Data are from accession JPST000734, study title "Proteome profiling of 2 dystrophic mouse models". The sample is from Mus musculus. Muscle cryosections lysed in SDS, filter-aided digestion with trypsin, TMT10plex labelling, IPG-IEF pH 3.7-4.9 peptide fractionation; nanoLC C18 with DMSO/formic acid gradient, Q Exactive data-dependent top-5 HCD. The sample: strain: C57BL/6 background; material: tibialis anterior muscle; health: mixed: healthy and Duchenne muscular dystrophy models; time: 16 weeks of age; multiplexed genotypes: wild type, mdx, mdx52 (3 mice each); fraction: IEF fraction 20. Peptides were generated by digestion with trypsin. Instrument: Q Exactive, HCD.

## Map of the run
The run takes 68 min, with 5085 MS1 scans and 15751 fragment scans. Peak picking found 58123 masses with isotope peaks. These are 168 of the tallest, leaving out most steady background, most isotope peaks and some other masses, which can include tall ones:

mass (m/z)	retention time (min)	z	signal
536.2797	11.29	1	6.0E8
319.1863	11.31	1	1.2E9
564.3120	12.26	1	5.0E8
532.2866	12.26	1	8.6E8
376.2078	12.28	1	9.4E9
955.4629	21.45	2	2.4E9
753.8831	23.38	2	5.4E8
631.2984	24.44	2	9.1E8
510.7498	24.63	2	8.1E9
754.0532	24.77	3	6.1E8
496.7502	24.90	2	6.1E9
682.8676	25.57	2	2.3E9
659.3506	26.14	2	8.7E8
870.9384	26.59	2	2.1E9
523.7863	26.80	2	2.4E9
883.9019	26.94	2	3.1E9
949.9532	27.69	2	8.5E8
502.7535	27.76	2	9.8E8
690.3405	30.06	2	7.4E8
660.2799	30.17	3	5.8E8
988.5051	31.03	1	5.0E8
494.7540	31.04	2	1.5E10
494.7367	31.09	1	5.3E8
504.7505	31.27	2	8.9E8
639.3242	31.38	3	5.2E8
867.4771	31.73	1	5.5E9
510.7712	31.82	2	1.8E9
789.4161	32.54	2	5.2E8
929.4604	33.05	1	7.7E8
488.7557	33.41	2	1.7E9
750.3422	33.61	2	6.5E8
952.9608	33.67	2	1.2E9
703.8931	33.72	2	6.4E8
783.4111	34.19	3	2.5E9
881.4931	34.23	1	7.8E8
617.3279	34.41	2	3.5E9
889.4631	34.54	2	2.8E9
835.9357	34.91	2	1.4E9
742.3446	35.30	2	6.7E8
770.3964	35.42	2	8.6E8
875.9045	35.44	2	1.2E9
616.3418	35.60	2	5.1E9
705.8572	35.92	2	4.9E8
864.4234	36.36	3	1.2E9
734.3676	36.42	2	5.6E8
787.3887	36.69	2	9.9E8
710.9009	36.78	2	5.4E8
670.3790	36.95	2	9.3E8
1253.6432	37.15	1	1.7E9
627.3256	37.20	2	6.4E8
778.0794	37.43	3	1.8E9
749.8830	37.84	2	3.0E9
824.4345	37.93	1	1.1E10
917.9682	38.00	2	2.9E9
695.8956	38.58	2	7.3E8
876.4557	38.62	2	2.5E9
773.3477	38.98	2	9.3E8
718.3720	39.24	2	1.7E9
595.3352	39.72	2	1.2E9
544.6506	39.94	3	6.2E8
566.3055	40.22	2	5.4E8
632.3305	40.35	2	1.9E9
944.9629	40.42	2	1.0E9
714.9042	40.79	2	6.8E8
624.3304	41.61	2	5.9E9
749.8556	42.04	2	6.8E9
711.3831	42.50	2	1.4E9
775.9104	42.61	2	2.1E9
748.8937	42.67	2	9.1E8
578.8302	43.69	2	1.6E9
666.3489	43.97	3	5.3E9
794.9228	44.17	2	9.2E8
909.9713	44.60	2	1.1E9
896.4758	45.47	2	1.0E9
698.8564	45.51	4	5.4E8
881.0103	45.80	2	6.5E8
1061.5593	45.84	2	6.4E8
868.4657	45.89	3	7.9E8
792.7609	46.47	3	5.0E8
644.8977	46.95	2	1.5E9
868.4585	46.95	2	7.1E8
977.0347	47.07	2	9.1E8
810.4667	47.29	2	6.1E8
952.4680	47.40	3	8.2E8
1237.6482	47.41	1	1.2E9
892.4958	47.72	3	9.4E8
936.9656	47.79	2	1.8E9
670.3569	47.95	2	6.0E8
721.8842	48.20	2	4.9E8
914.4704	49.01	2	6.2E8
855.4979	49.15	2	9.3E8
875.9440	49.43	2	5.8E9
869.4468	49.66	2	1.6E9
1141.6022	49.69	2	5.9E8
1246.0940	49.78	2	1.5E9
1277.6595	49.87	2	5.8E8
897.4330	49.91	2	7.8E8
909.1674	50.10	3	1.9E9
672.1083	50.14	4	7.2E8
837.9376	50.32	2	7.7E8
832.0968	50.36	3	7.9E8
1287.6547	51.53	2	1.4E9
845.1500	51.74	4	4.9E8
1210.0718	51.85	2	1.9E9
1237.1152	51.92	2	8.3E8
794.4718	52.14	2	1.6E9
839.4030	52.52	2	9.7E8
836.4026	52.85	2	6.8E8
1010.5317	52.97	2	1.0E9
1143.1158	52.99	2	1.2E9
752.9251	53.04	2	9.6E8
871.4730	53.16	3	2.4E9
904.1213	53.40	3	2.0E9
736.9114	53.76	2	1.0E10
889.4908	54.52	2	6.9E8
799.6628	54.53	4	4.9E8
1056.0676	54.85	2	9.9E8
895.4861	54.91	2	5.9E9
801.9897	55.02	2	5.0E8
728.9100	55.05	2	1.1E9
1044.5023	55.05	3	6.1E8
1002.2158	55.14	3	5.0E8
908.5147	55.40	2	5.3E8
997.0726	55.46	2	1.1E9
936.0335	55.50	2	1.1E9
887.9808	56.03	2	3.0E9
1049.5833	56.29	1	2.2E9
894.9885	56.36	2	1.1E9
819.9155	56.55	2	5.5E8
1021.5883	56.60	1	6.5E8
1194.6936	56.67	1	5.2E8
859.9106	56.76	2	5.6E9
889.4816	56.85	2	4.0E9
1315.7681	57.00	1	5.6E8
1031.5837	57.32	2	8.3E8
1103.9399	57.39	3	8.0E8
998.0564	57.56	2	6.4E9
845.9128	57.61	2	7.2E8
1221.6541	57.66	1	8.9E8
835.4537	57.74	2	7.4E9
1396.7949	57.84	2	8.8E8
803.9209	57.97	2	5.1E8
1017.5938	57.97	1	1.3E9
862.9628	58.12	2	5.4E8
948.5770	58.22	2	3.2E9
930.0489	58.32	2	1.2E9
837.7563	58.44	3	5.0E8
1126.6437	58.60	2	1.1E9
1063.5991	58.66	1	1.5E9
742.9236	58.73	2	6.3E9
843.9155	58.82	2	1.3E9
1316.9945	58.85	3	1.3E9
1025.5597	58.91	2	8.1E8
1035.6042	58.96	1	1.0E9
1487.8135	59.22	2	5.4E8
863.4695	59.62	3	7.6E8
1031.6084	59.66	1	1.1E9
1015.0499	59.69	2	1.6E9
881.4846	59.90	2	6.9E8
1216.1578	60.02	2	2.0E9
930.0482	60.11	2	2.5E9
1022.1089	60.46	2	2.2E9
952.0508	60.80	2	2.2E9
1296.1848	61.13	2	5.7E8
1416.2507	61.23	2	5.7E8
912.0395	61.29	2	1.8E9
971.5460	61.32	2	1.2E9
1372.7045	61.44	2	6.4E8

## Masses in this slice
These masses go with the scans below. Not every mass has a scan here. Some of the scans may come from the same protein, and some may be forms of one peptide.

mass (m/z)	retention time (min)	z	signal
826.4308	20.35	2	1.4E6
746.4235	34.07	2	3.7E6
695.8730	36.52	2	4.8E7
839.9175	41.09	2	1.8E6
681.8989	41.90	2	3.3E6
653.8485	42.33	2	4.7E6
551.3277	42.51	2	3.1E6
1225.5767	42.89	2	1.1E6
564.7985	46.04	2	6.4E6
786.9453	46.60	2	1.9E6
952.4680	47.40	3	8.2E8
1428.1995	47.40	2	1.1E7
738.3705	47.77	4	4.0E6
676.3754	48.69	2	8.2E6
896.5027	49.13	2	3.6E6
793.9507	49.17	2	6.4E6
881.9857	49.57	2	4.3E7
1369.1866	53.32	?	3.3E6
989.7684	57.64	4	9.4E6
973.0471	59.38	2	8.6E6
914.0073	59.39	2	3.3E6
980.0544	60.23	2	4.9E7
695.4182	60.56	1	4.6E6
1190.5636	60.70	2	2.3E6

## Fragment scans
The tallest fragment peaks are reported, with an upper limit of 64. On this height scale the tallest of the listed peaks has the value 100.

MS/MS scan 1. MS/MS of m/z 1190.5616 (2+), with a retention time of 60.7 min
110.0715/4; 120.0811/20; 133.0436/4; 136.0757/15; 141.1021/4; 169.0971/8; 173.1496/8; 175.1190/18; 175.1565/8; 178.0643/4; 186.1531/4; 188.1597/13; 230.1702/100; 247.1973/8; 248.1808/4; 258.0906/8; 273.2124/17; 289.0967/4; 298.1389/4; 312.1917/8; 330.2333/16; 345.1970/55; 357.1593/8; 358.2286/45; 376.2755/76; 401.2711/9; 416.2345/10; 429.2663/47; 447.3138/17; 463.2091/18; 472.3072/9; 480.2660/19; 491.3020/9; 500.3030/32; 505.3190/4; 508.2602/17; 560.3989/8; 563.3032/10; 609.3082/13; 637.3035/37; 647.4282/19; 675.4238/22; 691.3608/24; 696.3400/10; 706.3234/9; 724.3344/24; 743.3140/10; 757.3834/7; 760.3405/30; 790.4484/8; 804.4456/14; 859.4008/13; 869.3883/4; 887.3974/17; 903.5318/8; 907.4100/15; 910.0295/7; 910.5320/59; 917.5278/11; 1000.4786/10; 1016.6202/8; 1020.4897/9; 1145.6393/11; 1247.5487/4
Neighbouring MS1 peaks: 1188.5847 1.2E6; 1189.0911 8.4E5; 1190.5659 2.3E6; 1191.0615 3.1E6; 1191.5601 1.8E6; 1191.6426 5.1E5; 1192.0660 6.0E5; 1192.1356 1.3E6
Ion assignments:
* 175.1190 = y1 +R
* 463.2091 = y3 +C(cam)Q
* 760.3405 = y6 +PAE
* 907.4100 = y7 +F
* 1020.4897 = y8 +L
* 345.1970 = b1 +(tmt)-D
* 508.2602 = b2 +Y
* 637.3035 = b3 +E
* 724.3344 = b4 +S
* 887.3974 = b5 +Y
* 1000.4786 = b6 +L
* 1247.5487 = b8 +C(cam)S
* 743.3140 = y6-17
* 706.3234 = b4-18
* 869.3883 = b5-18
* 480.2660 = a2
* 609.3082 = a3
* 696.3400 = a4
* 859.4008 = a5
* 298.1389 = internal-PAE
* 120.0811 = imm F
* 133.0436 = imm C(cam)
* 136.0757 = imm Y
* 230.1702 = tag ion
Candidate: (tmt)-DYESYLC(cam)SLLFPAEC(cam)QR
Confidence: firm, 99%
Next best: none

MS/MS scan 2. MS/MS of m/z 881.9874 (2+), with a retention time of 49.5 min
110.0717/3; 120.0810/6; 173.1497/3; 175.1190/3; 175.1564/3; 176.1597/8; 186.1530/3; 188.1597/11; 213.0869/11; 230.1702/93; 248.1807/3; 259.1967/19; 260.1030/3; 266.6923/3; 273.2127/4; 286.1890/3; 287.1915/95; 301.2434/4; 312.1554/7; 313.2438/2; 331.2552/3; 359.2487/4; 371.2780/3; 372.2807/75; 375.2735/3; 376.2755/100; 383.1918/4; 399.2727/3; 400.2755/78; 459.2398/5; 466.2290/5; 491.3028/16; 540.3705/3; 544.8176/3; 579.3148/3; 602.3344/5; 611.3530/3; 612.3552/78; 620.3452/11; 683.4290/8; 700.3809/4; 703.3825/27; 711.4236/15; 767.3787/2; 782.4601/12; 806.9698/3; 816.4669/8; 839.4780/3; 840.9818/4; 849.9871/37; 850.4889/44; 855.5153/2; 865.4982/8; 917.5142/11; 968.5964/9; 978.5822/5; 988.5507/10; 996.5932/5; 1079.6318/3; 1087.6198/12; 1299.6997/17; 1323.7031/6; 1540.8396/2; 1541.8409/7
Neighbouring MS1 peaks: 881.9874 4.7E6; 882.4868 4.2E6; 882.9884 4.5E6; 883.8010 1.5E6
Ion assignments:
* 376.2755 = y1 +K(tmt)
* 491.3028 = y2 +D
* 620.3452 = y3 +E
* 767.3787 = y4 +M(ox)
* 287.1915 = b1 +(tmt)-G
* 400.2755 = b2 +L
* 612.3552 = b4 +PD
* 711.4236 = b5 +V
* 782.4601 = b6 +A
* 996.5932 = b8 +TI
* 359.2487 = y1-17
* 602.3344 = y3-18
* 703.3825 = y4-64
* 816.4669 = y5-64
* 917.5142 = y6-64
* 988.5507 = y7-64
* 1087.6198 = y8-64
* 1299.6997 = y10-64
* 865.4982 = b7-18
* 978.5822 = b8-18
* 1079.6318 = b9-64
* 1323.7031 = b11-64
* 259.1967 = a1
* 372.2807 = a2
* 683.4290 = a5
* 968.5964 = a8
* 849.9871 = precursor-64(2+)
* 213.0869 = internal-PD
* 312.1554 = internal-PDV
* 383.1918 = internal-PDVA
* 230.1702 = tag ion
* 850.4889 = precursor-64(2+) M+1
Candidate: (tmt)-GLPDVATIM(ox)EDK(tmt)
Confidence: firm, 99%
Next best: none

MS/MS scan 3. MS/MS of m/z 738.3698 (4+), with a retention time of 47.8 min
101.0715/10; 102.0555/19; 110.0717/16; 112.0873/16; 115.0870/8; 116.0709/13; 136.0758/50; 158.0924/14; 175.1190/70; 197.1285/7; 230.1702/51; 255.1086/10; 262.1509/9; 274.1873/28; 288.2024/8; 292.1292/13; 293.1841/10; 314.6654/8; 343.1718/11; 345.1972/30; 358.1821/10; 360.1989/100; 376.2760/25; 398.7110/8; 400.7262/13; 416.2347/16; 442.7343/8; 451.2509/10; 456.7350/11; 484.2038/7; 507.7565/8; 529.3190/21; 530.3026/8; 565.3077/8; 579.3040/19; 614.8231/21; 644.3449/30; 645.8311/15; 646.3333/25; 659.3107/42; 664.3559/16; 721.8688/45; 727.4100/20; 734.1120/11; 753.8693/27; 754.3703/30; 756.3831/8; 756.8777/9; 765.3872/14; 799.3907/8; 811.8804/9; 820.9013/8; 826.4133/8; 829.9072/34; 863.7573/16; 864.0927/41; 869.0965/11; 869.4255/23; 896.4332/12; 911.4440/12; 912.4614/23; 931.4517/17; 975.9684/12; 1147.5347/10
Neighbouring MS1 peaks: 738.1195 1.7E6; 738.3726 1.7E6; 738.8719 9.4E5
Ion assignments:
* 175.1190 = y1 +R
* 360.1989 = y3 +AN
* 659.3107 = y6 +PSD
* 645.8311 = y11(2+)
* 753.8693 = y13(2+) +SE
* 896.4332 = y16(2+) +AVD
* 345.1972 = b1 +(tmt)-D
* 416.2347 = b2 +A
* 529.3190 = b3 +I
* 644.3449 = b4 +D
* 400.7262 = b5(2+) +R
* 579.3040 = b8(2+) +EVE
* 614.8231 = b9(2+) +A
* 664.3559 = b10(2+) +V
* 721.8688 = b11(2+) +D
* 765.3872 = b12(2+) +S
* 829.9072 = b13(2+) +E
* 911.4440 = b14(2+) +Y
* 863.7573 = b21(3+)
* 158.0924 = y1-17
* 343.1718 = y3-17
* 869.4255 = y8-17
* 912.4614 = b6-17
* 456.7350 = b6-17(2+)
* 756.3831 = b12-18(2+)
* 756.8777 = b12-17(2+)
* 820.9013 = b13-18(2+)
* 292.1292 = internal-YQ
* 101.0715 = imm Q
* 102.0555 = imm E
* 112.0873 = imm R-17
* 136.0758 = imm Y
* 230.1702 = tag ion
* 646.3333 = y11(2+) M+1
* 754.3703 = y13(2+) M+1
* 864.0927 = b21(3+) M+1
Candidate: (tmt)-DAIDREVEAVDSEYQLARPSDANR selected as M+2
Confidence: firm, 99%
Next best: none

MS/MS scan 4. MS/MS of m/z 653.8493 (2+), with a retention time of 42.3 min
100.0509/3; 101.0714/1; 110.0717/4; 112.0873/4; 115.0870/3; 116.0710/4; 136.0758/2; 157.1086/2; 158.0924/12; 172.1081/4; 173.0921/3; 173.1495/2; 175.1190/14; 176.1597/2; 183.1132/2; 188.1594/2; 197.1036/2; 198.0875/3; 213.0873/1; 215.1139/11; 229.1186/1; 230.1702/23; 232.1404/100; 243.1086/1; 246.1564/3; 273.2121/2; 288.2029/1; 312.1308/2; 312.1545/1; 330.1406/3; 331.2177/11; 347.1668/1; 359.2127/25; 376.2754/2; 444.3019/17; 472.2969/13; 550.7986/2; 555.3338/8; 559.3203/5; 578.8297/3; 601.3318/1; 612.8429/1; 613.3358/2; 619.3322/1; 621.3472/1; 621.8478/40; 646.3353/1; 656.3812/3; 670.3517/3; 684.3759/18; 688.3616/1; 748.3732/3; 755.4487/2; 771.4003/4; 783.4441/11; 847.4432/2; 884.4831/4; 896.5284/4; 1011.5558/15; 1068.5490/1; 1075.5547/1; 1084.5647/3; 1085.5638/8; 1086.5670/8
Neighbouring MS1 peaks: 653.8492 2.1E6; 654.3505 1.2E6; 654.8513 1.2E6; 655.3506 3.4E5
Ion assignments:
* 175.1190 = y1 +R
* 232.1404 = y2 +G
* 347.1668 = y3 +D
* 559.3203 = y5 +VL
* 688.3616 = y6 +E
* 359.2127 = b1 +(tmt)-E
* 472.2969 = b2 +I
* 619.3322 = b3 +M(ox)
* 748.3732 = b4 +E
* 847.4432 = b5 +V
* 1075.5547 = b7 +LD
* 157.1086 = y1-18
* 158.0924 = y1-17
* 215.1139 = y2-17
* 330.1406 = y3-17
* 670.3517 = y6-18
* 771.4003 = y7-64
* 884.4831 = y8-64
* 555.3338 = b3-64
* 684.3759 = b4-64
* 783.4441 = b5-64
* 896.5284 = b6-64
* 1011.5558 = b7-64
* 331.2177 = a1
* 444.3019 = a2
* 621.8478 = precursor-64(2+)
* 229.1186 = internal-EV
* 112.0873 = imm R-17
* 230.1702 = tag ion
Candidate: (tmt)-EIM(ox)EVLDGR
Confidence: firm, 99%
Next best: none

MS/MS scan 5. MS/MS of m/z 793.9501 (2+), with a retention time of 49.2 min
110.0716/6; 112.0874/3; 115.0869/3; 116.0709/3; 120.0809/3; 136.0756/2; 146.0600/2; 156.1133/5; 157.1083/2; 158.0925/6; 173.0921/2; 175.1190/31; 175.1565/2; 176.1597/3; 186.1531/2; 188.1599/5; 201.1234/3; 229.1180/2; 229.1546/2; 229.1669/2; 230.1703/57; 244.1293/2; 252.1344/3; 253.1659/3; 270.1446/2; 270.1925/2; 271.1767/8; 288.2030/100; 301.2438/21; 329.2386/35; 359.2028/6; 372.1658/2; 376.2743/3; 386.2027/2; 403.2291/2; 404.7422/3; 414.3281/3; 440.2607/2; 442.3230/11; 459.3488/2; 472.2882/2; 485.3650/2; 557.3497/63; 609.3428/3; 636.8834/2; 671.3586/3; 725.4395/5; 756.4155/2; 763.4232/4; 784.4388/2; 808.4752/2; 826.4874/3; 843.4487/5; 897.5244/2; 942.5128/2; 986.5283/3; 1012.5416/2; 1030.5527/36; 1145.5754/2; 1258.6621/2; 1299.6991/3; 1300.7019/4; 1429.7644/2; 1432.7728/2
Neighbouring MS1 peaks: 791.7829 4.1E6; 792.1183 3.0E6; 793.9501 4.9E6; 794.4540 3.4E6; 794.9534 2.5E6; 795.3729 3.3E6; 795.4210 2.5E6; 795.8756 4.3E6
Ion assignments:
* 175.1190 = y1 +R
* 288.2030 = y2 +L
* 403.2291 = y3 +D
* 1030.5527 = y10
* 1145.5754 = y11 +D
* 1258.6621 = y12 +I
* 329.2386 = b1 +(tmt)-V
* 442.3230 = b2 +I
* 557.3497 = b3 +D
* 725.4395 = b5 +PA
* 826.4874 = b6 +T
* 897.5244 = b7 +A
* 1299.6991 = b11
* 157.1083 = y1-18
* 158.0925 = y1-17
* 270.1925 = y2-18
* 271.1767 = y2-17
* 386.2027 = y3-17
* 1012.5416 = y10-18
* 808.4752 = b6-18
* 301.2438 = a1
* 414.3281 = a2
* 173.0921 = internal-AT
* 201.1234 = internal-ID-28
* 229.1180 = internal-ID
* 244.1293 = internal-ATA
* 252.1344 = internal-PAT-18
* 270.1446 = internal-PAT
* 112.0874 = imm R-17
* 230.1703 = tag ion
* 1300.7019 = b11 M+1
Candidate: (tmt)-VIDPATATSVDLR
Confidence: firm, 99%
Next best: none

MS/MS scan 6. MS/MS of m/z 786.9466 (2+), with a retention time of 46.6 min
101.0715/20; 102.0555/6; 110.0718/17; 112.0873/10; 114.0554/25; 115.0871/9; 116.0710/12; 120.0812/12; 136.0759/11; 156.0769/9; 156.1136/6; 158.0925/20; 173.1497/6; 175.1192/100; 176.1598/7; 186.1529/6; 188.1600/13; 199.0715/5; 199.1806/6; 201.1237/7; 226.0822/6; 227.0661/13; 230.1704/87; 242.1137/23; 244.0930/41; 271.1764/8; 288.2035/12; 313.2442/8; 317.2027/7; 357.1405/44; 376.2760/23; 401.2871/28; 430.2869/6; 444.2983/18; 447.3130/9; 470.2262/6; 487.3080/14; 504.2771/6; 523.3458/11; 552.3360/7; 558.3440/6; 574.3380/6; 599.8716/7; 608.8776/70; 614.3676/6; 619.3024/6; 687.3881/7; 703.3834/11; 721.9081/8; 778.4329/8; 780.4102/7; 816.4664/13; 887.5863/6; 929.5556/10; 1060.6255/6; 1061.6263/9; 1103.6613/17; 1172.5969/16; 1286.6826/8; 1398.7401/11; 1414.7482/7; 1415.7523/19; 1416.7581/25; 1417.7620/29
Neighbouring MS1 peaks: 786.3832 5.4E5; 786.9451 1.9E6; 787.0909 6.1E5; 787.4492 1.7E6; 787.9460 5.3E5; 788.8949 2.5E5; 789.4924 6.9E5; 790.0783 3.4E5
Ion assignments:
* 175.1192 = y1 +R
* 288.2035 = y2 +L
* 401.2871 = y3 +L
* 887.5863 = y5 +K(tmt)E
* 444.2983 = y5(2+)
* 1103.6613 = y7 +SE
* 552.3360 = y7(2+)
* 608.8776 = y8(2+) +L
* 114.0554 = b1 +(ac)-A
* 242.1137 = b2 +Q
* 357.1405 = b3 +D
* 470.2262 = b4 +L
* 1172.5969 = b8
* 158.0925 = y1-17
* 271.1764 = y2-17
* 599.8716 = y8-18(2+)
* 721.9081 = y10-17(2+)
* 778.4329 = precursor-17(2+)
* 201.1237 = internal-LS
* 244.0930 = internal-QD
* 487.3080 = internal-EK(tmt)
* 574.3380 = internal-SEK(tmt)
* 703.3834 = internal-SEK(tmt)E
* 101.0715 = imm Q
* 102.0555 = imm E
* 112.0873 = imm R-17
* 230.1704 = tag ion
Candidate: (ac)-AQDLSEK(tmt)ELLR
Confidence: firm, 99%
Next best: none

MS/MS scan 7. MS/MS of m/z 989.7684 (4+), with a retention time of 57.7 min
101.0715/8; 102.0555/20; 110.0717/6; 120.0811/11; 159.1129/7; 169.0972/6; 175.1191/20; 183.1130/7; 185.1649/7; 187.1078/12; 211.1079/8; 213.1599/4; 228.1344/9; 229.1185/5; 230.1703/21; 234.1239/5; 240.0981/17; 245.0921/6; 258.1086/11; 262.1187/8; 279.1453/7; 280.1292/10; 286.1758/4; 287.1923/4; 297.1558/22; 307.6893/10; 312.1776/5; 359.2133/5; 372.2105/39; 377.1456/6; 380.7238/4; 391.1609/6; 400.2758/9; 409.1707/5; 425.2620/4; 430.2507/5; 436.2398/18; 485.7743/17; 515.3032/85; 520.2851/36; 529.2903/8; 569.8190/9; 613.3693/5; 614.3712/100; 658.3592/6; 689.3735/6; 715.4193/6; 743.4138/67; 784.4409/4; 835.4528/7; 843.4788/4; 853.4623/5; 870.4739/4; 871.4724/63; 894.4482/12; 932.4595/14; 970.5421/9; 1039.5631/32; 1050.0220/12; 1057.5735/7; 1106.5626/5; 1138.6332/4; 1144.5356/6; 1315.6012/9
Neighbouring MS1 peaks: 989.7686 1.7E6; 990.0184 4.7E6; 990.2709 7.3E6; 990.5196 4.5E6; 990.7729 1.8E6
Ion assignments:
* 175.1191 = y1 +R
* 312.1776 = y2 +H
* 425.2620 = y3 +L
* 689.3735 = y5 +TY
* 932.4595 = y7 +NE
* 1144.5356 = y9 +PD
* 1315.6012 = y11 +GN
* 894.4482 = y13(2+) +K(tmt)D
* 1050.0220 = y16(2+) +PVD
* 1106.5626 = y17(2+) +L
* 287.1923 = b1 +(tmt)-G
* 400.2758 = b2 +I
* 515.3032 = b3 +D
* 614.3712 = b4 +V
* 743.4138 = b5 +E
* 871.4724 = b6 +Q
* 970.5421 = b7 +V
* 1057.5735 = b8 +S
* 853.4623 = b6-18
* 1039.5631 = b8-18
* 1138.6332 = b9-18
* 715.4193 = a5
* 843.4788 = a6
* 159.1129 = internal-VS-28
* 169.0972 = internal-VS-18
* 185.1649 = internal-VI-28
* 187.1078 = internal-VS
* 213.1599 = internal-VI
* 228.1344 = internal-QV
* 229.1185 = internal-ID
* 234.1239 = internal-NF-28
* 240.0981 = internal-EQ-18
* 258.1086 = internal-EQ
* 262.1187 = internal-NF
* 286.1758 = internal-VSV
* 377.1456 = internal-NFD
* 784.4409 = internal-PVDK(tmt)D
* 101.0715 = imm Q
* 102.0555 = imm E
* 110.0717 = imm H
* 120.0811 = imm F
* 230.1703 = tag ion
Candidate: (tmt)-GIDVEQVSVVINFDLPVDK(tmt)DGNPDNETYLHR
Confidence: firm, 99%
Next best: none

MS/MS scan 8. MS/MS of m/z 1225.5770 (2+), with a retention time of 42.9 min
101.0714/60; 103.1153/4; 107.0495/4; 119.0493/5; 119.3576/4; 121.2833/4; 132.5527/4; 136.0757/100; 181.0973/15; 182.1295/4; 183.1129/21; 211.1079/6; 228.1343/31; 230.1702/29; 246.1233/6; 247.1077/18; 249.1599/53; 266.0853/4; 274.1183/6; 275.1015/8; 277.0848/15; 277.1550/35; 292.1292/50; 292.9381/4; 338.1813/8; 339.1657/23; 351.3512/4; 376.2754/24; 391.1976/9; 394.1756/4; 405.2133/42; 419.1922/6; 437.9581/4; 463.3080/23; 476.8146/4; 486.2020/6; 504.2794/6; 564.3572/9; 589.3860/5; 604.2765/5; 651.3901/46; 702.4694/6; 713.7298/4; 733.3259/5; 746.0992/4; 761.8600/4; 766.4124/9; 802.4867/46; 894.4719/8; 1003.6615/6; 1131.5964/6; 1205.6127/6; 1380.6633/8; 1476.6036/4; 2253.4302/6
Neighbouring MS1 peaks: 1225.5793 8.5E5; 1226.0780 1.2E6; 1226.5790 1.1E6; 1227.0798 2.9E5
Ion assignments:
* 376.2754 = y1 +K(tmt)
* 463.3080 = y2 +S
* 564.3572 = y3 +T
* 651.3901 = y4 +S
* 766.4124 = y5 +D
* 894.4719 = y6 +Q
* 277.1550 = b2 +LY
* 405.2133 = b3 +Q
* 504.2794 = b4 +V
* 249.1599 = a2
* 228.1343 = internal-QV
* 277.0848 = internal-EM(ox)
* 292.1292 = internal-YQ
* 391.1976 = internal-YQV
* 486.2020 = internal-PLC(cam)D
* 101.0714 = imm Q
* 136.0757 = imm Y
* 230.1702 = tag ion
Candidate: LYQVQYEM(ox)PLC(cam)DQDSTSK(tmt)
Confidence: good, 90%
Next best: LYQVQYEMP(ox)LC(cam)DQDSTSK(tmt) [speculative, 5%]
Same sequence; the site is what is uncertain.

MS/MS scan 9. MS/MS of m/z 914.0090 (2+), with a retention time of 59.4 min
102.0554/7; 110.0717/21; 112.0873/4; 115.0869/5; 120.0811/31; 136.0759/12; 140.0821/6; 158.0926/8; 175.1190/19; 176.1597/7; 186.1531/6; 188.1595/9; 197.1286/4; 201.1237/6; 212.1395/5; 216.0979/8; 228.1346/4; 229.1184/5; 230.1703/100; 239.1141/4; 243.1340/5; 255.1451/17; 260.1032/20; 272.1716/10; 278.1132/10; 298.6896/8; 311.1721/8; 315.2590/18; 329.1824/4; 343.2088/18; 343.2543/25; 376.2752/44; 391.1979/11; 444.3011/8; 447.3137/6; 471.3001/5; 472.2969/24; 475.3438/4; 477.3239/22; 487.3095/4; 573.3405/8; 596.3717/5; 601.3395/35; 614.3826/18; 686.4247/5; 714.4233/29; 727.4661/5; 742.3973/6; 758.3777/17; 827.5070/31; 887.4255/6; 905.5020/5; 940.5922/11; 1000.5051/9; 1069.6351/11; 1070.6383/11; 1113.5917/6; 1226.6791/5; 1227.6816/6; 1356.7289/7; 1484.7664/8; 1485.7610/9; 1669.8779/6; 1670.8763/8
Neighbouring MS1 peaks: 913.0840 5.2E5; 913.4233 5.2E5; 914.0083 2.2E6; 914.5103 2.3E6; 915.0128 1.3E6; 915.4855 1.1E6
Ion assignments:
* 175.1190 = y1 +R
* 272.1716 = y2 +P
* 343.2088 = y3 +A
* 758.3777 = y7
* 887.4255 = y8 +E
* 1000.5051 = y9 +L
* 1113.5917 = y10 +L
* 1226.6791 = y11 +L
* 1484.7664 = y13 +EE
* 343.2543 = b1 +(tmt)-L
* 472.2969 = b2 +E
* 601.3395 = b3 +E
* 714.4233 = b4 +L
* 827.5070 = b5 +L
* 940.5922 = b6 +L
* 1069.6351 = b7 +E
* 158.0926 = y1-17
* 255.1451 = y2-17
* 315.2590 = a1
* 444.3011 = a2
* 573.3405 = a3
* 686.4247 = a4
* 905.5020 = precursor-17(2+)
* 216.0979 = internal-SQ
* 243.1340 = internal-EL
* 102.0554 = imm E
* 112.0873 = imm R-17
* 230.1703 = tag ion
* 1070.6383 = b7 M+1
* 1227.6816 = y11 M+1
* 1485.7610 = y13 M+1
Candidate: (tmt)-LEELLLEASQEAPR
Confidence: firm, 99%
Next best: none

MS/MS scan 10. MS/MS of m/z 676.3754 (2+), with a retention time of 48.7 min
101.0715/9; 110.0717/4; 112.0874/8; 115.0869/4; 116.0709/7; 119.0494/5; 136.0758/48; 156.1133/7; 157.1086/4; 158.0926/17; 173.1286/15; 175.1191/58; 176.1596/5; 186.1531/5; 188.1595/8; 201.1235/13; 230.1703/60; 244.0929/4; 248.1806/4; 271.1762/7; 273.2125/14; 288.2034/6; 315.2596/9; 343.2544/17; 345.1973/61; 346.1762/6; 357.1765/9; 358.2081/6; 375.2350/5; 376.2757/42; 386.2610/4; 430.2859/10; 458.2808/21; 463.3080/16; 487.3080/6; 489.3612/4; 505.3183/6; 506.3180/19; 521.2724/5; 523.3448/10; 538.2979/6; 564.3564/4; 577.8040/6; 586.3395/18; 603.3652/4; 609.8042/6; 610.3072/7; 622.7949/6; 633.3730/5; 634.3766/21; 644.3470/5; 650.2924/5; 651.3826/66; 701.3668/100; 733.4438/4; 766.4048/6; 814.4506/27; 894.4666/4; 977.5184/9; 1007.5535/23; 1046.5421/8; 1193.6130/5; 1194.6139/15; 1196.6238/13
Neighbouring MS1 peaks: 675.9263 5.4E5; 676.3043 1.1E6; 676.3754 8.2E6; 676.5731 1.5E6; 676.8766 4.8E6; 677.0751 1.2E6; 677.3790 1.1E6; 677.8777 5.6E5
Ion assignments:
* 175.1191 = y1 +R
* 288.2034 = y2 +I
* 375.2350 = y3 +S
* 538.2979 = y4 +Y
* 651.3826 = y5 +I
* 766.4048 = y6 +D
* 894.4666 = y7 +Q
* 1007.5535 = y8 +I
* 345.1973 = b1 +(tmt)-D
* 458.2808 = b2 +I
* 586.3395 = b3 +Q
* 701.3668 = b4 +D
* 814.4506 = b5 +I
* 977.5184 = b6 +Y
* 157.1086 = y1-18
* 158.0926 = y1-17
* 271.1762 = y2-17
* 358.2081 = y3-17
* 521.2724 = y4-17
* 633.3730 = y5-18
* 1046.5421 = b7-18
* 430.2859 = a2
* 173.1286 = internal-SI-28
* 201.1235 = internal-SI
* 244.0929 = internal-QD
* 357.1765 = internal-IQD
* 101.0715 = imm Q
* 112.0874 = imm R-17
* 136.0758 = imm Y
* 230.1703 = tag ion
Candidate: (tmt)-DIQDIYSIR
Confidence: firm, 99%
Next best: none

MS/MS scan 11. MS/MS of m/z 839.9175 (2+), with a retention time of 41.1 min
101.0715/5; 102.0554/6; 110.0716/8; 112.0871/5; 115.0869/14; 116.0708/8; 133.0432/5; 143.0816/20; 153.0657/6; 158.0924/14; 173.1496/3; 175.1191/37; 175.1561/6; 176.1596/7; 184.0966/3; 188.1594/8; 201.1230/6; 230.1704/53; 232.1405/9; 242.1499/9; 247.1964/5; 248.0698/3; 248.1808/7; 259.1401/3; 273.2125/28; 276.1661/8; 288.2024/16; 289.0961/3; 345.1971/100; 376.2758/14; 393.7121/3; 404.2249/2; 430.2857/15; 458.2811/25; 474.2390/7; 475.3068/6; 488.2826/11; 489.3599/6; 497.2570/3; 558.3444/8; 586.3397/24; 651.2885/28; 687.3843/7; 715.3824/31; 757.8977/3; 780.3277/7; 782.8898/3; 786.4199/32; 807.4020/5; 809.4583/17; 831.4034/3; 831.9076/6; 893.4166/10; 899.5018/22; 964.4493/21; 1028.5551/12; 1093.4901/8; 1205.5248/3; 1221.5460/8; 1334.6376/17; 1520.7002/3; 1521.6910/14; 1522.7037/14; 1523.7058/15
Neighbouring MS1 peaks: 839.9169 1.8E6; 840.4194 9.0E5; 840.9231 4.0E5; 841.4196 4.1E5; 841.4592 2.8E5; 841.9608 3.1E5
Ion assignments:
* 175.1191 = y1 +R
* 276.1661 = y2 +T
* 404.2249 = y3 +Q
* 651.2885 = y5 +SC(cam)
* 780.3277 = y6 +E
* 893.4166 = y7 +L
* 964.4493 = y8 +A
* 1093.4901 = y9 +E
* 1221.5460 = y10 +Q
* 1334.6376 = y11 +I
* 345.1971 = b1 +(tmt)-D
* 458.2811 = b2 +I
* 586.3397 = b3 +Q
* 715.3824 = b4 +E
* 786.4199 = b5 +A
* 899.5018 = b6 +L
* 1028.5551 = b7 +E
* 158.0924 = y1-17
* 259.1401 = y2-17
* 430.2857 = a2
* 558.3444 = a3
* 687.3843 = a4
* 831.4034 = precursor-17(2+)
* 242.1499 = internal-IQ
* 248.0698 = internal-SC(cam)
* 289.0961 = internal-C(cam)Q
* 101.0715 = imm Q
* 102.0554 = imm E
* 112.0871 = imm R-17
* 133.0432 = imm C(cam)
* 230.1704 = tag ion
Candidate: (tmt)-DIQEALESC(cam)QTR
Confidence: firm, 99%
Next best: none

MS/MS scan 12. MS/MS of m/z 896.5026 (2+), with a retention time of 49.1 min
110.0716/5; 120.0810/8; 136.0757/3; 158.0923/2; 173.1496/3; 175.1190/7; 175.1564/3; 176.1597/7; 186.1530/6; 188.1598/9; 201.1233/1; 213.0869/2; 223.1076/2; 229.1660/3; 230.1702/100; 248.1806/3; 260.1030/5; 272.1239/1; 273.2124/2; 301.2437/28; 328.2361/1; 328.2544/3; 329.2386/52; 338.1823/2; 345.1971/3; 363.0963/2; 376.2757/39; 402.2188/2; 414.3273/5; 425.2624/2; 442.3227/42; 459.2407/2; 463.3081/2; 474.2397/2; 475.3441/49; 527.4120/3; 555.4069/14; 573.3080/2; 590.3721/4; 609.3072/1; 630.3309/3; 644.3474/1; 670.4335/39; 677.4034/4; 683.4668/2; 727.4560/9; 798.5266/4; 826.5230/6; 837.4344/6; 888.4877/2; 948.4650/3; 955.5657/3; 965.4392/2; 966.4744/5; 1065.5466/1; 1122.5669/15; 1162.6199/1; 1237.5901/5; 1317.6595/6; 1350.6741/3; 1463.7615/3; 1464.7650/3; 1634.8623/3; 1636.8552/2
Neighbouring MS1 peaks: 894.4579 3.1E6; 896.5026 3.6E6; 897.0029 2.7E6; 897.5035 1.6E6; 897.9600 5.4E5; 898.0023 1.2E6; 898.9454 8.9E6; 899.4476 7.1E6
Ion assignments:
* 376.2757 = y1 +K(tmt)
* 475.3441 = y2 +V
* 590.3721 = y3 +D
* 677.4034 = y4 +S
* 837.4344 = y5 +C(cam)
* 966.4744 = y6 +E
* 1065.5466 = y7 +V
* 1122.5669 = y8 +G
* 1237.5901 = y9 +D
* 1350.6741 = y10 +I
* 1463.7615 = y11 +L
* 329.2386 = b1 +(tmt)-V
* 442.3227 = b2 +L
* 555.4069 = b3 +I
* 670.4335 = b4 +D
* 727.4560 = b5 +G
* 826.5230 = b6 +V
* 955.5657 = b7 +E
* 1317.6595 = b10 +C(cam)SD
* 948.4650 = y6-18
* 301.2437 = a1
* 414.3273 = a2
* 527.4120 = a3
* 798.5266 = a6
* 272.1239 = internal-DGV
* 363.0963 = internal-C(cam)SD
* 230.1702 = tag ion
* 1464.7650 = y11 M+1
Candidate: (tmt)-VLIDGVEC(cam)SDVK(tmt)
Confidence: firm, 99%
Next best: none

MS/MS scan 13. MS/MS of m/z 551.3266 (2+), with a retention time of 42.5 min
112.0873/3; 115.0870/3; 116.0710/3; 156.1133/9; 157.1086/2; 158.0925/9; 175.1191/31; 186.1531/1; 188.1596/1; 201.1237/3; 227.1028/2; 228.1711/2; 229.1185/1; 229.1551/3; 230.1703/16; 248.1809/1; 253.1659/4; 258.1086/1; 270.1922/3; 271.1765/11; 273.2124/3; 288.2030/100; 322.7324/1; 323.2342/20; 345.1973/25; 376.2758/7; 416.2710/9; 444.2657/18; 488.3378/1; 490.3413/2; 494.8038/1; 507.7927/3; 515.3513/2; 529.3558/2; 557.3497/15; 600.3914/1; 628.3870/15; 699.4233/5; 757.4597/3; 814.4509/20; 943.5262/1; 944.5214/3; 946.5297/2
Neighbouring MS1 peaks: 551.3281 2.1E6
Ion assignments:
* 175.1191 = y1 +R
* 288.2030 = y2 +L
* 757.4597 = y7
* 345.1973 = b1 +(tmt)-D
* 444.2657 = b2 +V
* 557.3497 = b3 +L
* 628.3870 = b4 +A
* 699.4233 = b5 +A
* 814.4509 = b6 +D
* 157.1086 = y1-18
* 158.0925 = y1-17
* 270.1922 = y2-18
* 271.1765 = y2-17
* 416.2710 = a2
* 529.3558 = a3
* 600.3914 = a4
* 201.1237 = internal-DL-28
* 229.1185 = internal-DL
* 258.1086 = internal-AAD
* 112.0873 = imm R-17
* 230.1703 = tag ion
Candidate: (tmt)-DVLAADLR
Confidence: firm, 99%
Next best: none

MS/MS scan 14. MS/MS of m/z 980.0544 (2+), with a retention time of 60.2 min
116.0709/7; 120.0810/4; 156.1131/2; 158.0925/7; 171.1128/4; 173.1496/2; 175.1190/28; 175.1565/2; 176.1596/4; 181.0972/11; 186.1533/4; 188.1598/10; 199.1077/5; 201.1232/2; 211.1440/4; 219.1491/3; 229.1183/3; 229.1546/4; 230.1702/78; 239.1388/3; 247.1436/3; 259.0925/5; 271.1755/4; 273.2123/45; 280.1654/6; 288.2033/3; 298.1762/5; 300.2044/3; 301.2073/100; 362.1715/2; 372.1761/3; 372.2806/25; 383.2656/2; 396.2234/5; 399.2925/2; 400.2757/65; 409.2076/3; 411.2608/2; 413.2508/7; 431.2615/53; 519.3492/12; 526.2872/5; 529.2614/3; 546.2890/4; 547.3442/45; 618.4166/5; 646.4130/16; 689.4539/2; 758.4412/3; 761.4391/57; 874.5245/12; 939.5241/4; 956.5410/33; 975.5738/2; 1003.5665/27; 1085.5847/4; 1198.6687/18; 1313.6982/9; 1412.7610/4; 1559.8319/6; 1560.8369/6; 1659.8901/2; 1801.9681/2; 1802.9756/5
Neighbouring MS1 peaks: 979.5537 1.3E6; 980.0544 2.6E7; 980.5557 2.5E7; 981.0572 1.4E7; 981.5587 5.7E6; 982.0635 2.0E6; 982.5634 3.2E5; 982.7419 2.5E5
Ion assignments:
* 175.1190 = y1 +R
* 288.2033 = y2 +I
* 431.2615 = y3 +E(me)
* 546.2890 = y4 +D
* 758.4412 = y6 +VI
* 956.5410 = y8 +PT
* 1085.5847 = y9 +E
* 1198.6687 = y10 +L
* 1313.6982 = y11 +D
* 1412.7610 = y12 +V
* 1559.8319 = y13 +F
* 301.2073 = b1 +(tmt)-A
* 400.2757 = b2 +V
* 547.3442 = b3 +F
* 646.4130 = b4 +V
* 761.4391 = b5 +D
* 874.5245 = b6 +L
* 1003.5665 = b7 +E
* 158.0925 = y1-17
* 271.1755 = y2-17
* 413.2508 = y3-18
* 529.2614 = y4-17
* 273.2123 = a1
* 372.2806 = a2
* 519.3492 = a3
* 618.4166 = a4
* 975.5738 = a7
* 171.1128 = internal-PT-28
* 181.0972 = internal-PT-18
* 199.1077 = internal-PT
* 201.1232 = internal-TV
* 219.1491 = internal-VF-28
* 229.1183 = internal-DL
* 247.1436 = internal-VF
* 259.0925 = internal-DE(me)
* 280.1654 = internal-PTV-18
* 298.1762 = internal-PTV
* 362.1715 = internal-FVD
* 372.1761 = internal-IDE(me)
* 411.2608 = internal-PTVI
* 526.2872 = internal-PTVID
* 120.0810 = imm F
* 230.1702 = tag ion
* 1560.8369 = y13 M+1
Candidate: (tmt)-AVFVDLEPTVIDE(me)IR
Confidence: good, 90%
Next best: none

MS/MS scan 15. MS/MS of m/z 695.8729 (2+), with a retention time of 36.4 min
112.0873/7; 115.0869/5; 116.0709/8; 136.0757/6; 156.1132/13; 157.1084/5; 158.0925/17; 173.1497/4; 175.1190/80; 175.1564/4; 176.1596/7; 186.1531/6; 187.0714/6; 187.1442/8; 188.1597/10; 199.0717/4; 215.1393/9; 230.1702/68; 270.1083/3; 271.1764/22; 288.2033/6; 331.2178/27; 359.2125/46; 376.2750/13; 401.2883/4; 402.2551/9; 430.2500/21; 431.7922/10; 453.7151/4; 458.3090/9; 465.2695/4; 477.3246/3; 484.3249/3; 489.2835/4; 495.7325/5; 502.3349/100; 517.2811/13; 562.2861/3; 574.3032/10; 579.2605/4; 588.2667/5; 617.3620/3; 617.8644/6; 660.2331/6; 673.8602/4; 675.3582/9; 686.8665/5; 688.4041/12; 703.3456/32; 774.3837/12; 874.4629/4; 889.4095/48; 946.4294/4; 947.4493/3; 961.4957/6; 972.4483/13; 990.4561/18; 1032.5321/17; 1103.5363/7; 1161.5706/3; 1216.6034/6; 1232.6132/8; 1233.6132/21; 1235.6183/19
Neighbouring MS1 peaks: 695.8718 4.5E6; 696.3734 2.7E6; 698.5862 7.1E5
Ion assignments:
* 175.1190 = y1 +R
* 288.2033 = y2 +L
* 401.2883 = y3 +L
* 502.3349 = y4 +T
* 617.3620 = y5 +D
* 688.4041 = y6 +A
* 874.4629 = y8 +GE
* 961.4957 = y9 +S
* 1032.5321 = y10 +A
* 359.2125 = b1 +(tmt)-E
* 430.2500 = b2 +A
* 517.2811 = b3 +S
* 574.3032 = b4 +G
* 703.3456 = b5 +E
* 774.3837 = b6 +A
* 889.4095 = b7 +D
* 990.4561 = b8 +T
* 1103.5363 = b9 +L
* 157.1084 = y1-18
* 158.0925 = y1-17
* 271.1764 = y2-17
* 484.3249 = y4-18
* 972.4483 = b8-18
* 331.2178 = a1
* 402.2551 = a2
* 489.2835 = a3
* 686.8665 = precursor-18(2+)
* 187.0714 = internal-GE
* 187.1442 = internal-TL-28
* 215.1393 = internal-TL
* 112.0873 = imm R-17
* 230.1702 = tag ion
Candidate: (tmt)-EASGEADTLLR
Confidence: firm, 99%
Next best: none

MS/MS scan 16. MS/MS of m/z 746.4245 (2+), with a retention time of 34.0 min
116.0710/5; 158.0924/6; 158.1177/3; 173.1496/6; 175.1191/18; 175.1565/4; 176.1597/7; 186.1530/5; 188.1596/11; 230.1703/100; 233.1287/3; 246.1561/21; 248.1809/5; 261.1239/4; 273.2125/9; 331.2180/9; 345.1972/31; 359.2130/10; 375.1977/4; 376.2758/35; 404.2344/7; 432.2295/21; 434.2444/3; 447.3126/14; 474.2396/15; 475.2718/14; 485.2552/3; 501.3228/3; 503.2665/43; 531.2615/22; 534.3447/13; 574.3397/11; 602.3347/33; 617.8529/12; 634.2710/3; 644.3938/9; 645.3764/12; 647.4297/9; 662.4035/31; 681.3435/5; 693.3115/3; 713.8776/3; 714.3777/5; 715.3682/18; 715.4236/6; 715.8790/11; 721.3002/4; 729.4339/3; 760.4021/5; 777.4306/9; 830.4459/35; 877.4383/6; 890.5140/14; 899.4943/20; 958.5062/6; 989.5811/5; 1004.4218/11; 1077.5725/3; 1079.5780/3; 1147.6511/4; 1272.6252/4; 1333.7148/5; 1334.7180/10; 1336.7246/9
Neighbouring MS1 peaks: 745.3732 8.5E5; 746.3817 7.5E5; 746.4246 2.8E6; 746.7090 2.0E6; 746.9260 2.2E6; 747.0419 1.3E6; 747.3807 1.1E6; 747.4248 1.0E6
Ion assignments:
* 376.2758 = y1 +K(tmt)
* 447.3126 = y2 +A
* 534.3447 = y3 +S
* 662.4035 = y4 +Q
* 777.4306 = y5 +D
* 890.5140 = y6 +L
* 989.5811 = y7 +V
* 1147.6511 = y9 +SA
* 345.1972 = b1 +(tmt)-D
* 432.2295 = b2 +S
* 503.2665 = b3 +A
* 602.3347 = b4 +V
* 715.4236 = b5 +L
* 830.4459 = b6 +D
* 958.5062 = b7 +Q
* 644.3938 = y4-18
* 645.3764 = y4-17
* 760.4021 = y5-17
* 485.2552 = b3-18
* 404.2344 = a2
* 475.2718 = a3
* 574.3397 = a4
* 230.1703 = tag ion
Candidate: (tmt)-DSAVLDQSAK(tmt)
Confidence: firm, 99%
Next best: none

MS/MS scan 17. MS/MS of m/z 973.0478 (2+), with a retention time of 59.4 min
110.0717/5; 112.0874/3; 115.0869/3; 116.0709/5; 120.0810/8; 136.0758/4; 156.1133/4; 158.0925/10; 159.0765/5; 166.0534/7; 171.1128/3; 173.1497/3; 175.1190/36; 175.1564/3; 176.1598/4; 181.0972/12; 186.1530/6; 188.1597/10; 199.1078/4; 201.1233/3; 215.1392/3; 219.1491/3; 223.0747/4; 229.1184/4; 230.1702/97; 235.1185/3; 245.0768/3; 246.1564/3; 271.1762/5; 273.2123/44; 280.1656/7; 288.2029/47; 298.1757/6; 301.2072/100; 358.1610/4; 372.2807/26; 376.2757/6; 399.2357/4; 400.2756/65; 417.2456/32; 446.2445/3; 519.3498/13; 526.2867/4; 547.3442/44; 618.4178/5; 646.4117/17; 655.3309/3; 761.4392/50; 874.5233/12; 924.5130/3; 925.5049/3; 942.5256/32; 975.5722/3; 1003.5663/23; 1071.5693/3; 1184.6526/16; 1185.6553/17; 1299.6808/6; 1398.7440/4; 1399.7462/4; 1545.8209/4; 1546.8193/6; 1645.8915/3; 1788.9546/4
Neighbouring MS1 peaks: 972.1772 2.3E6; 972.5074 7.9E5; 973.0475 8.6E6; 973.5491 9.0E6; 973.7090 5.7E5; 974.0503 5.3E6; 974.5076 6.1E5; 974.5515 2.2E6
Compared with scan 14, the neutral mass is about 14.01 Da lighter. The peaks in common include that scan's b2, b3, b4, b5, b6, b7, y1 and y2. Shifted by that mass: that scan's y3 to 417.2456, y8 to 942.5256, y9 to 1071.5693, y10 to 1184.6526, y11 to 1299.6808.
Ion assignments:
* 175.1190 = y1 +R
* 288.2029 = y2 +I
* 417.2456 = y3 +E
* 942.5256 = y8
* 1071.5693 = y9 +E
* 1184.6526 = y10 +L
* 1299.6808 = y11 +D
* 1398.7440 = y12 +V
* 1545.8209 = y13 +F
* 301.2072 = b1 +(tmt)-A
* 400.2756 = b2 +V
* 547.3442 = b3 +F
* 646.4117 = b4 +V
* 761.4392 = b5 +D
* 874.5233 = b6 +L
* 1003.5663 = b7 +E
* 158.0925 = y1-17
* 271.1762 = y2-17
* 399.2357 = y3-18
* 924.5130 = y8-18
* 925.5049 = y8-17
* 273.2123 = a1
* 372.2807 = a2
* 519.3498 = a3
* 618.4178 = a4
* 975.5722 = a7
* 171.1128 = internal-PT-28
* 181.0972 = internal-PT-18
* 199.1078 = internal-PT
* 201.1233 = internal-TV
* 229.1184 = internal-DL
* 245.0768 = internal-DE
* 280.1656 = internal-PTV-18
* 298.1757 = internal-PTV
* 358.1610 = internal-DLE
* 526.2867 = internal-PTVID
* 655.3309 = internal-PTVIDE
* 112.0874 = imm R-17
* 120.0810 = imm F
* 230.1702 = tag ion
* 1185.6553 = y10 M+1
* 1399.7462 = y12 M+1
* 1546.8193 = y13 M+1
Candidate: (tmt)-AVFVDLEPTVIDEIR
Confidence: firm, 99%
Next best: none

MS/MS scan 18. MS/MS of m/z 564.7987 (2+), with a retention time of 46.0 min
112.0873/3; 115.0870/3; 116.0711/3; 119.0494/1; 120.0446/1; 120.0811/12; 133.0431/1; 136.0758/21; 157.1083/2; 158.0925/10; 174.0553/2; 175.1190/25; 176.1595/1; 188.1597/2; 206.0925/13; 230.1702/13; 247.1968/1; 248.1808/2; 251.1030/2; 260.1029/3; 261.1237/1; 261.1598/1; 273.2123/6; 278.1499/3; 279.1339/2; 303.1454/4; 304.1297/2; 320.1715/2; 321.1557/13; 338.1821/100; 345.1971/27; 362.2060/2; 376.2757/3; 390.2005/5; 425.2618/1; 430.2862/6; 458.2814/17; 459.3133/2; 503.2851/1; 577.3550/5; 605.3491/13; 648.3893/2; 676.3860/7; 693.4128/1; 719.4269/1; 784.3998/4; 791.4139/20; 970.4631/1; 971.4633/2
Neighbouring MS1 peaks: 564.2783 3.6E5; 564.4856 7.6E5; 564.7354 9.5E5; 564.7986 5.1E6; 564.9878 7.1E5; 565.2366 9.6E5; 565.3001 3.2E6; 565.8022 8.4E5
Ion assignments:
* 175.1190 = y1 +R
* 338.1821 = y2 +Y
* 784.3998 = y6
* 345.1971 = b1 +(tmt)-D
* 458.2814 = b2 +L
* 605.3491 = b3 +F
* 676.3860 = b4 +A
* 791.4139 = b5 +D
* 157.1083 = y1-18
* 158.0925 = y1-17
* 320.1715 = y2-18
* 321.1557 = y2-17
* 430.2862 = a2
* 577.3550 = a3
* 648.3893 = a4
* 261.1598 = internal-LF
* 112.0873 = imm R-17
* 120.0811 = imm F
* 136.0758 = imm Y
* 230.1702 = tag ion
Candidate: (tmt)-DLFADYR
Confidence: firm, 98%
Next best: none

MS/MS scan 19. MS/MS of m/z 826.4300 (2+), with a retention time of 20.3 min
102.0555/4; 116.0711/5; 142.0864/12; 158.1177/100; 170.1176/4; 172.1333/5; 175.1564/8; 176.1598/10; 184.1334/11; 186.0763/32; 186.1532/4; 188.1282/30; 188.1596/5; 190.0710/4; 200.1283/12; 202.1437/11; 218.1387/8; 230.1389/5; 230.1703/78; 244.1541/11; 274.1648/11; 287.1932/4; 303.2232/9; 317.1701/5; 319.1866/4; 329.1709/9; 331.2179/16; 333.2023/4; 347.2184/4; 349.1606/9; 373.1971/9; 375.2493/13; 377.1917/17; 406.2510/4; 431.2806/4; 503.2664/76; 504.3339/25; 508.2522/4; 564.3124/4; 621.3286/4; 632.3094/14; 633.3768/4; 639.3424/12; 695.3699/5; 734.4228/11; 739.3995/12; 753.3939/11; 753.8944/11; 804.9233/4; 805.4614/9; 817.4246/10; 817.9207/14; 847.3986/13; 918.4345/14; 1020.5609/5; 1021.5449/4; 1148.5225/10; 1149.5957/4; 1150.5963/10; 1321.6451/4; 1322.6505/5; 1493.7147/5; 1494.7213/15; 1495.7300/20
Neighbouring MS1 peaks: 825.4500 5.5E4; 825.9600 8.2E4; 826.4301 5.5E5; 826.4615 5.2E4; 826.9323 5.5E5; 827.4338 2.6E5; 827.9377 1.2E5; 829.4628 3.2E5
Ion assignments: no ion series assigned
Candidate: no peptide assigned

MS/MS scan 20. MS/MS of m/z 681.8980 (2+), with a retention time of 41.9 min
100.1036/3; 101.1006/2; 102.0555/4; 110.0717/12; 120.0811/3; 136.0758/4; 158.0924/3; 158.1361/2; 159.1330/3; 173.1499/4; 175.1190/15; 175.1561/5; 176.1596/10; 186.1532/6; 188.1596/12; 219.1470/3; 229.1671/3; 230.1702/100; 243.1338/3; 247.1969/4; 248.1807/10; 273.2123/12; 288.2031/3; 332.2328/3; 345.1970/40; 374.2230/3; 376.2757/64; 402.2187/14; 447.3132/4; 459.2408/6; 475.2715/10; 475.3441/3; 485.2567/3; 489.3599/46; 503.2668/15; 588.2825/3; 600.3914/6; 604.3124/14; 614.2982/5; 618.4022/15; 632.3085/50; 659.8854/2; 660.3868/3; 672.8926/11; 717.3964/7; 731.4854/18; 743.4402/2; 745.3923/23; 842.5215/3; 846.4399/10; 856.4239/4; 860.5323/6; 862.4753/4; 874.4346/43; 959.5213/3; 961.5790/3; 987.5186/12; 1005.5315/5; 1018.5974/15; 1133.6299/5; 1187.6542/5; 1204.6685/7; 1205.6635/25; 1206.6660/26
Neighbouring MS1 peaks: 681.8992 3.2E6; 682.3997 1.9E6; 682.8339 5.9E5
Ion assignments:
* 376.2757 = y1 +K(tmt)
* 489.3599 = y2 +L
* 618.4022 = y3 +E
* 731.4854 = y4 +L
* 860.5323 = y5 +E
* 961.5790 = y6 +T
* 1018.5974 = y7 +G
* 345.1970 = b1 +(tmt)-D
* 402.2187 = b2 +G
* 503.2668 = b3 +T
* 632.3085 = b4 +E
* 745.3923 = b5 +L
* 874.4346 = b6 +E
* 987.5186 = b7 +L
* 600.3914 = y3-18
* 842.5215 = y5-18
* 485.2567 = b3-18
* 614.2982 = b4-18
* 856.4239 = b6-18
* 374.2230 = a2
* 475.2715 = a3
* 604.3124 = a4
* 717.3964 = a5
* 846.4399 = a6
* 959.5213 = a7
* 672.8926 = precursor-18(2+)
* 243.1338 = internal-EL
* 102.0555 = imm E
* 230.1702 = tag ion
Candidate: (tmt)-DGTELELK(tmt)
Confidence: firm, 99%
Next best: none

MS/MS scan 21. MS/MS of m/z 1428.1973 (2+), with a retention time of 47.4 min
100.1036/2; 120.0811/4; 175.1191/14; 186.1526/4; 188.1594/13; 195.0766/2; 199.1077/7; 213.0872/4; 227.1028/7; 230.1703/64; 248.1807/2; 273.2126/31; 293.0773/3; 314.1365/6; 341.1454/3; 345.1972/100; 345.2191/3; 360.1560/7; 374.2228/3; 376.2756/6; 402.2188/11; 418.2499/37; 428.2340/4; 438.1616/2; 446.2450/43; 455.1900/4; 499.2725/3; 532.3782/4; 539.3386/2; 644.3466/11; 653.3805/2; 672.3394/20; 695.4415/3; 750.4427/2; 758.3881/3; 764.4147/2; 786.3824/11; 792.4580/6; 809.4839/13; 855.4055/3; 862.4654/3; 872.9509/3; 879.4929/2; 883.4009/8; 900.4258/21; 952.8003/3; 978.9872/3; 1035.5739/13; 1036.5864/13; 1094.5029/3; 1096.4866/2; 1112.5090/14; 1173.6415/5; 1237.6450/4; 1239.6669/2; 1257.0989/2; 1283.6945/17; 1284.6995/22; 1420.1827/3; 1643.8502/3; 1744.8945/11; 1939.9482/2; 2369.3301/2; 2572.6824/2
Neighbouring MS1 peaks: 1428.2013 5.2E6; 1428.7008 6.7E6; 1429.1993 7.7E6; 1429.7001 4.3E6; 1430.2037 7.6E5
Ion assignments:
* 175.1191 = y1 +R
* 532.3782 = y2 +K(tmt)
* 695.4415 = y3 +Y
* 809.4839 = y4 +N
* 1035.5739 = y6 +PE
* 1283.6945 = y8 +FT
* 345.1972 = b1 +(tmt)-D
* 446.2450 = b2 +T
* 672.3394 = b4 +PE
* 786.3824 = b5 +N
* 900.4258 = b6 +N
* 1112.5090 = b8 +PD
* 792.4580 = y4-17
* 428.2340 = b2-18
* 883.4009 = b6-17
* 1094.5029 = b8-18
* 418.2499 = a2
* 644.3466 = a4
* 758.3881 = a5
* 199.1077 = internal-TP
* 213.0872 = internal-PD
* 227.1028 = internal-PE
* 314.1365 = internal-PDT
* 341.1454 = internal-PEN
* 360.1560 = internal-PFD
* 455.1900 = internal-PENN
* 764.4147 = internal-ENYK(tmt)
* 120.0811 = imm F
* 230.1703 = tag ion
* 1036.5864 = y6 M+1
* 1284.6995 = y8 M+1
Candidate: (tmt)-DTPENNPDTPFDFTPENYK(tmt)R
Confidence: firm, 99%
Next best: none

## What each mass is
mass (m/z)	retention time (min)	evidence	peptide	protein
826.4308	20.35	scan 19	no label	-
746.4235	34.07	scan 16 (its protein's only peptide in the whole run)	(tmt)-DSAVLDQSAK(tmt)	Rab11fip5 (rests on one peptide)
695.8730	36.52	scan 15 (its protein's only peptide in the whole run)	(tmt)-EASGEADTLLR	Alpk3 (rests on one peptide)
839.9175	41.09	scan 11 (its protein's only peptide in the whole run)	(tmt)-DIQEALESC(cam)QTR	Tmcc3 (rests on one peptide)
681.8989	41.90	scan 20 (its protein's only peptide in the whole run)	(tmt)-DGTELELK(tmt)	Lbr (rests on one peptide)
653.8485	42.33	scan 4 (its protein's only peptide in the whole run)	(tmt)-EIM(ox)EVLDGR	Cc2d1b (rests on one peptide)
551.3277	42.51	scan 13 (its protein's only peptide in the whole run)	(tmt)-DVLAADLR	Parp16 (rests on one peptide)
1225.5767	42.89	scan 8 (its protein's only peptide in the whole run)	LYQVQYEM(ox)PLC(cam)DQDSTSK(tmt) (site uncertain)	Sypl2 (rests on one peptide)
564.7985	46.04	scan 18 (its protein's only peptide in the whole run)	(tmt)-DLFADYR	Slfn5 (rests on one peptide)
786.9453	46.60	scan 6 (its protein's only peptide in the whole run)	(ac)-AQDLSEK(tmt)ELLR	Gngt2 (rests on one peptide)
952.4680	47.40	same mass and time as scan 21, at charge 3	(tmt)-DTPENNPDTPFDFTPENYK(tmt)R	Ndufv2
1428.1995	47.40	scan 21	(tmt)-DTPENNPDTPFDFTPENYK(tmt)R	Ndufv2
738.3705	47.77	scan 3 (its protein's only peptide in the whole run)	(tmt)-DAIDREVEAVDSEYQLARPSDANR selected as M+2	Nrdc (rests on one peptide)
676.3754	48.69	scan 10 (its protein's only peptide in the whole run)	(tmt)-DIQDIYSIR	Focad (rests on one peptide)
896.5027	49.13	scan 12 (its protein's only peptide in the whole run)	(tmt)-VLIDGVEC(cam)SDVK(tmt)	Pacs2 (rests on one peptide)
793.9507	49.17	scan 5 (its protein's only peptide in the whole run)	(tmt)-VIDPATATSVDLR	Cct4 (rests on one peptide)
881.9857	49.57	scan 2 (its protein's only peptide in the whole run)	(tmt)-GLPDVATIM(ox)EDK(tmt)	Myom3 (rests on one peptide)
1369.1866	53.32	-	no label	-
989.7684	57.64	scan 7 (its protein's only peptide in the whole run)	(tmt)-GIDVEQVSVVINFDLPVDK(tmt)DGNPDNETYLHR	Ddx19a (rests on one peptide)
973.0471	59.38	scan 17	(tmt)-AVFVDLEPTVIDEIR	Tuba4a
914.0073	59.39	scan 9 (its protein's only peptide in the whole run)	(tmt)-LEELLLEASQEAPR	Ppp1r37 (rests on one peptide)
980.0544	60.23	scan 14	(tmt)-AVFVDLEPTVIDE(me)IR	Tuba4a
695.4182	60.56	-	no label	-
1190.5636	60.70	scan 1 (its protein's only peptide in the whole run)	(tmt)-DYESYLC(cam)SLLFPAEC(cam)QR	Ndufaf6 (rests on one peptide)